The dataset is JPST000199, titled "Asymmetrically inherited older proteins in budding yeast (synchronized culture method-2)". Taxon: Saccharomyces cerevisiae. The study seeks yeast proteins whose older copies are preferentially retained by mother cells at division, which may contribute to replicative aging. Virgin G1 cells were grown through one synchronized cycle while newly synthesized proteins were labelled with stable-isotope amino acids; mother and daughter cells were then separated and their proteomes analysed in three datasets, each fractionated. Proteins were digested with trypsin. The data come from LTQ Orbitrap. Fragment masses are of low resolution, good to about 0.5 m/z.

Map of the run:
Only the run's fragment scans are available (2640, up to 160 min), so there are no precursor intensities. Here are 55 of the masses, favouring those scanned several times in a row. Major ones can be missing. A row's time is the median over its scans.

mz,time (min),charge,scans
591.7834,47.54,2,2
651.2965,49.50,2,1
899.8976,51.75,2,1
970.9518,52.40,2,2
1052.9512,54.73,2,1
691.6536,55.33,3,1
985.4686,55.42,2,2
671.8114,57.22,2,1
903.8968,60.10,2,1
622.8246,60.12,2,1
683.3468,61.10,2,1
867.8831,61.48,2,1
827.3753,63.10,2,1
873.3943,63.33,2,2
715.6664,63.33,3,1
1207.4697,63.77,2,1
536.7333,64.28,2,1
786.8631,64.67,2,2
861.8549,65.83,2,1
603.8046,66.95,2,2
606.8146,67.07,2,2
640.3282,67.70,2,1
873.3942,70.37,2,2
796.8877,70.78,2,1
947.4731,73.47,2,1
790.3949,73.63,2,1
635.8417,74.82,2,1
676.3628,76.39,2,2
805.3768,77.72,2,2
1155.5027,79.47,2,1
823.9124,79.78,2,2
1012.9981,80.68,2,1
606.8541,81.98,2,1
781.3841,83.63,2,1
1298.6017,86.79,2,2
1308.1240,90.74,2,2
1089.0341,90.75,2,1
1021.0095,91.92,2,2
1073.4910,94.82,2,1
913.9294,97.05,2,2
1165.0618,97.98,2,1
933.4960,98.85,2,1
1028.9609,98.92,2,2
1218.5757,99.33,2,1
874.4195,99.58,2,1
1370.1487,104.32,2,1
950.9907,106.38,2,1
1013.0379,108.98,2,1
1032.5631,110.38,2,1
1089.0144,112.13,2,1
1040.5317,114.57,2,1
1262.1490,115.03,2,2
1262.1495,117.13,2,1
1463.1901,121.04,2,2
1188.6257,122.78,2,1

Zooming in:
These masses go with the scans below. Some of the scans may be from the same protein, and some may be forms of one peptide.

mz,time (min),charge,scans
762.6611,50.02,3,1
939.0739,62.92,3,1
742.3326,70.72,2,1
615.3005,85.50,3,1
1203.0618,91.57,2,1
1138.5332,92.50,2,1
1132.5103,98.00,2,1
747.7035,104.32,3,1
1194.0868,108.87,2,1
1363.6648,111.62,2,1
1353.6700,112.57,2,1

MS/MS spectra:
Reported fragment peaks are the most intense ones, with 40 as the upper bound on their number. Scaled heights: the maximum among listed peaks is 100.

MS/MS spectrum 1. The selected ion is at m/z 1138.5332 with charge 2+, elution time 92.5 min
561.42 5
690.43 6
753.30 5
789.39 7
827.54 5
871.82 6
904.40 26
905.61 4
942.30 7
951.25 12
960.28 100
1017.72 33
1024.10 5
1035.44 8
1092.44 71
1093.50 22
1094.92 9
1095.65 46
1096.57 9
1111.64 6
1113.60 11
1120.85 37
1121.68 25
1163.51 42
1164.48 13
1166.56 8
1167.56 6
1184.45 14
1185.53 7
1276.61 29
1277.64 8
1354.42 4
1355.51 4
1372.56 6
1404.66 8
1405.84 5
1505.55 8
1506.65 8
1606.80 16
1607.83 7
ID: EIDPSQTTQLAGMDVEDALDK (secure)
Matched peaks: {"y5": 561.42, "y6": 690.43, "y7": 789.39, "y8": 904.40, "y9": 1035.44, "y10": 1092.44, "y11": 1163.51, "y12": 1276.61, "y13": 1404.66, "y14": 1505.55, "y15": 1606.80, "y18^2+": 960.28, "y19^2+": 1017.72, "b10": 1113.60, "b11": 1184.45, "b13": 1372.56, "b11-18": 1166.56, "b13-17": 1355.51, "y10 iso1": 1093.50, "y11 iso1": 1164.48, "b11 iso1": 1185.53, "y12 iso1": 1277.64, "y13 iso1": 1405.84, "y14 iso1": 1506.65, "y15 iso1": 1607.83}

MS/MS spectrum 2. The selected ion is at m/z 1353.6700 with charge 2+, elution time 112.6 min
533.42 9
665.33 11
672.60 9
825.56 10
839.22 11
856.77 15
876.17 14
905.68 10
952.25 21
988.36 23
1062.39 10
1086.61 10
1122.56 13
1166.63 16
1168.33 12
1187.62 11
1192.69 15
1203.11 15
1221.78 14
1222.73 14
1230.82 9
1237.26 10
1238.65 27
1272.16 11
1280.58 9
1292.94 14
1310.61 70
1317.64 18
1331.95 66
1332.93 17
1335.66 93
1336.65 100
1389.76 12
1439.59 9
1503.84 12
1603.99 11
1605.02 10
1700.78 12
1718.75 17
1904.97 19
ID: DEIETLTWNTNTTTDEQLLELVK (probable)
Matched peaks: {"y9": 1086.61, "y10": 1187.62, "y12": 1389.76, "y13": 1503.84, "y16": 1904.97, "b8": 988.36, "b11": 1317.64, "y7-17": 825.56, "y15-18": 1700.78, "b15-17 or y15": 1718.75}

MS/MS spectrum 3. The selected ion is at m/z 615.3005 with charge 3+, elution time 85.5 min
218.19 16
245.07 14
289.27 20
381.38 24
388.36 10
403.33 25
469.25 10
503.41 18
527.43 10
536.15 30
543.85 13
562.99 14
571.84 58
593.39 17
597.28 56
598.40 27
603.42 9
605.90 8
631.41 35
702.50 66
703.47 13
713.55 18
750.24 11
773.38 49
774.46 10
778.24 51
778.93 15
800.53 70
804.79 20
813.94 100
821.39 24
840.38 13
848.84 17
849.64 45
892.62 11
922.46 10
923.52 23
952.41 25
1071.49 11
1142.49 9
ID: unassigned

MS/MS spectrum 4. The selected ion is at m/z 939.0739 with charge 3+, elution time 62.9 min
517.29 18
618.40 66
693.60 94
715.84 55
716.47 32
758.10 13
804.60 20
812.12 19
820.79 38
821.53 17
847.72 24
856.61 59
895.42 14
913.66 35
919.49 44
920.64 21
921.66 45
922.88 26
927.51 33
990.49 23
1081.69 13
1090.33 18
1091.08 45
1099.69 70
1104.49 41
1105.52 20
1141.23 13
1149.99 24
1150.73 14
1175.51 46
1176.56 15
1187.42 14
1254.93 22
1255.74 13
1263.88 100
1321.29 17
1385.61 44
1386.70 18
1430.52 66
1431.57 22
ID: HMQDEQDSSENEPIANADSVTNIDR (secure)
Matched peaks: {"y4": 517.29, "y5": 618.40, "y7": 804.60, "y8": 919.49, "y9": 990.49, "y10": 1104.49, "y11": 1175.51, "y13": 1385.61, "y13^2+": 693.60, "y14^2+": 758.10, "b10": 1187.42, "b12": 1430.52, "b12^2+": 715.84, "b14^2+": 820.79, "b15^2+": 856.61, "b16^2+": 913.66, "b20^2+": 1099.69, "b21^2+": 1149.99, "b23^2+": 1263.88, "b24^2+": 1321.29, "b14-18^2+": 812.12, "b21-18^2+": 1141.23, "y8 iso1": 920.64, "y10 iso1": 1105.52, "y11 iso1": 1176.56, "y13 iso1": 1386.70, "b12 iso1": 1431.57}

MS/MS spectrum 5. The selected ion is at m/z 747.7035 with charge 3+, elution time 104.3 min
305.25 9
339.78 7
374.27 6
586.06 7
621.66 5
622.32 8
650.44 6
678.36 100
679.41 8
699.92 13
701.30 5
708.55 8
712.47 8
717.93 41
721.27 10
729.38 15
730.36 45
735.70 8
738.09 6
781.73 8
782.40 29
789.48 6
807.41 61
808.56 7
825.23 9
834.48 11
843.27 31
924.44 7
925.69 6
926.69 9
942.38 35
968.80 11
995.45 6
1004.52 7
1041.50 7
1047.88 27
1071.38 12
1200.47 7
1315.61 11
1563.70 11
ID: EMIQEVIVEEDLEPFEASK[Label:13C(6)] (probable)
Matched peaks: {"y8": 926.69, "y9": 1041.50, "y10^2+": 586.06, "y11^2+": 650.44, "y12^2+": 699.92, "b3": 374.27, "b6": 730.36, "b7": 843.27, "b8": 942.38, "b9": 1071.38, "b10": 1200.47, "b11": 1315.61, "b6-18": 712.47, "b7-18": 825.23, "b8-18": 924.44, "y18-18^2+ or y18-17^2+": 1047.88}

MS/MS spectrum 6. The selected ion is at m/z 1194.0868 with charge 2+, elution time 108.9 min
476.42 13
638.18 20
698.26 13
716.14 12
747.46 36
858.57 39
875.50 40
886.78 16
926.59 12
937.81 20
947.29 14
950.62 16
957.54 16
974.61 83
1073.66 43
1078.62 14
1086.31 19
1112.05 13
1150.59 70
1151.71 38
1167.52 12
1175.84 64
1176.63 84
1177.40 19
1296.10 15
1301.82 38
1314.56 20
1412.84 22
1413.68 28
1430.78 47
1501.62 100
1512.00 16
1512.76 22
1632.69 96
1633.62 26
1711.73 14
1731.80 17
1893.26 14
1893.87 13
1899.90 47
ID: VSADDPAVMAEVEVVQATVEAEK (secure)
Matched peaks: {"y4": 476.42, "y7": 747.46, "y8": 875.50, "y9": 974.61, "y10": 1073.66, "y12": 1301.82, "y13": 1430.78, "y13^2+": 716.14, "y14": 1501.62, "y15": 1632.69, "y16": 1731.80, "y18": 1899.90, "y18^2+": 950.62, "b10": 957.54, "b11": 1086.31, "b13": 1314.56, "b14": 1413.68, "b15": 1512.76, "b17": 1711.73, "y13-18": 1412.84, "b7-18": 638.18, "b12-18": 1167.52, "b19-18": 1893.87, "y15 iso1": 1633.62}

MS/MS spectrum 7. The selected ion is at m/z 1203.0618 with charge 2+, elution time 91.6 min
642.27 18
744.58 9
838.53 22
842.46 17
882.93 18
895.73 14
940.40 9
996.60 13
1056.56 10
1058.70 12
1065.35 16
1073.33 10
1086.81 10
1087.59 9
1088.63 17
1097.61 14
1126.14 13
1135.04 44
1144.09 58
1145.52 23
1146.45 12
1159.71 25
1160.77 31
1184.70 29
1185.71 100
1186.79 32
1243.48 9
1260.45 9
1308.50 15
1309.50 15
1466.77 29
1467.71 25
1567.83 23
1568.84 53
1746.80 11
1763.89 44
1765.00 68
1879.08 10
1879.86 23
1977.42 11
ID: FESYDPVTGTYSYTIDHPVLT (secure)
Matched peaks: {"y8": 895.73, "y9": 1058.70, "y10": 1145.52, "y11": 1308.50, "y13": 1466.77, "y14": 1567.83, "y16": 1763.89, "y16^2+": 882.93, "y17": 1879.08, "y17^2+": 940.40, "y19^2+": 1065.35, "b5": 642.27, "b7": 838.53, "b9": 996.60, "b10": 1097.61, "b11": 1260.45, "y10 iso1": 1146.45, "y11 iso1": 1309.50, "y13 iso1": 1467.71}

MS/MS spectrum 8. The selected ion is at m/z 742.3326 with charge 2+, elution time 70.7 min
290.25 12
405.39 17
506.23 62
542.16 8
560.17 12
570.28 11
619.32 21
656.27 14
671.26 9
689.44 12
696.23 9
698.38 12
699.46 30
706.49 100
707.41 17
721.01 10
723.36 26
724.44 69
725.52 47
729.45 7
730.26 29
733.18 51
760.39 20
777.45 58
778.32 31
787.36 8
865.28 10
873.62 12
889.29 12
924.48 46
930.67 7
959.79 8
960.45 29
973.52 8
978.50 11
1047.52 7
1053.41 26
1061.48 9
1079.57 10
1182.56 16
ID: TAEEEFASITDDR (secure)
Matched peaks: {"y2": 290.25, "y3": 405.39, "y4": 506.23, "y5": 619.32, "y6": 706.49, "y7": 777.45, "y8": 924.48, "y9": 1053.41, "y10": 1182.56, "y11^2+": 656.27, "b5": 560.17, "b8": 865.28, "b9": 978.50, "b10": 1079.57, "b5-18": 542.16, "b9-18": 960.45, "b10-18": 1061.48, "b6-18 or y6-17": 689.44, "b7-18 or y7-17": 760.39, "p-18^2+": 733.18}

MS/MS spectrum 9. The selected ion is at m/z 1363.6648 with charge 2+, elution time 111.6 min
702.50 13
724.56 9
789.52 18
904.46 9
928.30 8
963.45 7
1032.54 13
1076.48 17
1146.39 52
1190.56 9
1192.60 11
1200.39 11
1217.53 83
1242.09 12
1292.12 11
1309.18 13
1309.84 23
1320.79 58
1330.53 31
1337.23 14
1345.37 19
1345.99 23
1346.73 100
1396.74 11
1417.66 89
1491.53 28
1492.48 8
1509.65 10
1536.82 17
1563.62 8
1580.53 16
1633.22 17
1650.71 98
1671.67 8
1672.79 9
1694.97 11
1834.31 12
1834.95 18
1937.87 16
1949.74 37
ID: NEVSSFIDAINLSIANQDSSANDAPK[Label:13C(6)] (probable)
Matched peaks: {"y15": 1536.82, "y16": 1650.71, "y18": 1834.95, "y19": 1949.74, "y23^2+": 1192.60, "y24^2+": 1242.09, "b9": 963.45, "b10": 1076.48, "b11": 1190.56, "b16-17": 1671.67, "b16-17 iso1": 1672.79}

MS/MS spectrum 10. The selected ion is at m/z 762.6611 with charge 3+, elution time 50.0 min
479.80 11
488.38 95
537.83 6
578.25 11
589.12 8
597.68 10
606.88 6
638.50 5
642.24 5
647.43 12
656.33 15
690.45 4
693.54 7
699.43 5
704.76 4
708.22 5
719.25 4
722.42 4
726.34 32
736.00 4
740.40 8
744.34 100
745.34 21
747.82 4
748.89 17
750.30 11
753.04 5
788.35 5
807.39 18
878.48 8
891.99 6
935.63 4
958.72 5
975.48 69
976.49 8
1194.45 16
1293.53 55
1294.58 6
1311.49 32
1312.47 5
ID: EGDDSNVNHEDVPANDQQFR (probable)
Matched peaks: {"y4": 578.25, "y6": 807.39, "y7": 878.48, "y8": 975.48, "y8^2+": 488.38, "y9^2+": 537.83, "y15^2+": 891.99, "y16^2+": 935.63, "b11^2+": 606.88, "b12": 1311.49, "b12^2+": 656.33, "b13^2+": 704.76, "b14^2+": 740.40, "b11-18": 1194.45, "b11-18^2+": 597.68, "b12-18": 1293.53, "b12-18^2+": 647.43, "b15-18^2+": 788.35, "y8 iso1": 976.49, "b12-18 iso1": 1294.58, "b12 iso1": 1312.47}

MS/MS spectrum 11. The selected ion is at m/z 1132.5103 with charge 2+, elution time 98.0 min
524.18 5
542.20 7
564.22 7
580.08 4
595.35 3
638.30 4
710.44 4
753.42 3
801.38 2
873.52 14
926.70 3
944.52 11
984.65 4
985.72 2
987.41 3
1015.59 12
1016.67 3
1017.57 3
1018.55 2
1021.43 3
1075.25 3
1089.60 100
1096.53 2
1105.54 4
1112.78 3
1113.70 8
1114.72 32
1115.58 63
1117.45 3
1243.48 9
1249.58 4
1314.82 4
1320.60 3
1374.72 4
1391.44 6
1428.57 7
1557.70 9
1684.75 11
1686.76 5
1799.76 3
ID: FMNNAEENAIDAAYDDVLDK[Label:13C(6)] (secure)
Matched peaks: {"y5": 595.35, "y6": 710.44, "y7": 873.52, "y8": 944.52, "y9": 1015.59, "y11": 1243.48, "y12": 1314.82, "y13": 1428.57, "y14": 1557.70, "y15": 1686.76, "b9": 1021.43, "b11": 1249.58, "b12": 1320.60, "b13": 1391.44, "y18-18^2+": 984.65, "b10-17": 1117.45, "b13-17": 1374.72, "y9 iso1": 1016.67}

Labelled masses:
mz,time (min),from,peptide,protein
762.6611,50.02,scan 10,EGDDSNVNHEDVPANDQQFR,MHP1
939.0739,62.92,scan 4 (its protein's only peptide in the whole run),HMQDEQDSSENEPIANADSVTNIDR,NUP145 (rests on one peptide)
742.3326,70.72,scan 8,TAEEEFASITDDR,ADE6
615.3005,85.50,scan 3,no label,-
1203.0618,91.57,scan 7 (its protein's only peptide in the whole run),FESYDPVTGTYSYTIDHPVLT,NUP100 (rests on one peptide)
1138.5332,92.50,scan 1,EIDPSQTTQLAGMDVEDALDK,FAS2
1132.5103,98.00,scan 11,FMNNAEENAIDAAYDDVLDK[Label:13C(6)],MHP1
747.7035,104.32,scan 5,EMIQEVIVEEDLEPFEASK[Label:13C(6)],FAS2
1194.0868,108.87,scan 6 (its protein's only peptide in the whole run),VSADDPAVMAEVEVVQATVEAEK,HXT4 (rests on one peptide)
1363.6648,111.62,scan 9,NEVSSFIDAINLSIANQDSSANDAPK[Label:13C(6)],PAN1
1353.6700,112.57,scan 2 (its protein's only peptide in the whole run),DEIETLTWNTNTTTDEQLLELVK,ETR1 (rests on one peptide)

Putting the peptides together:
- Scans 1 and 5: 2 peptides of Fatty acid synthase subunit alpha (FAS2, P19097). These scans cover residues 587-607 and 1120-1138 of its 1887 residues.
- Scans 10 and 11: 2 peptides of MAP-homologous protein 1 (MHP1, P43638). These scans cover residues 1212-1231 and 1369-1388 of its 1398 residues.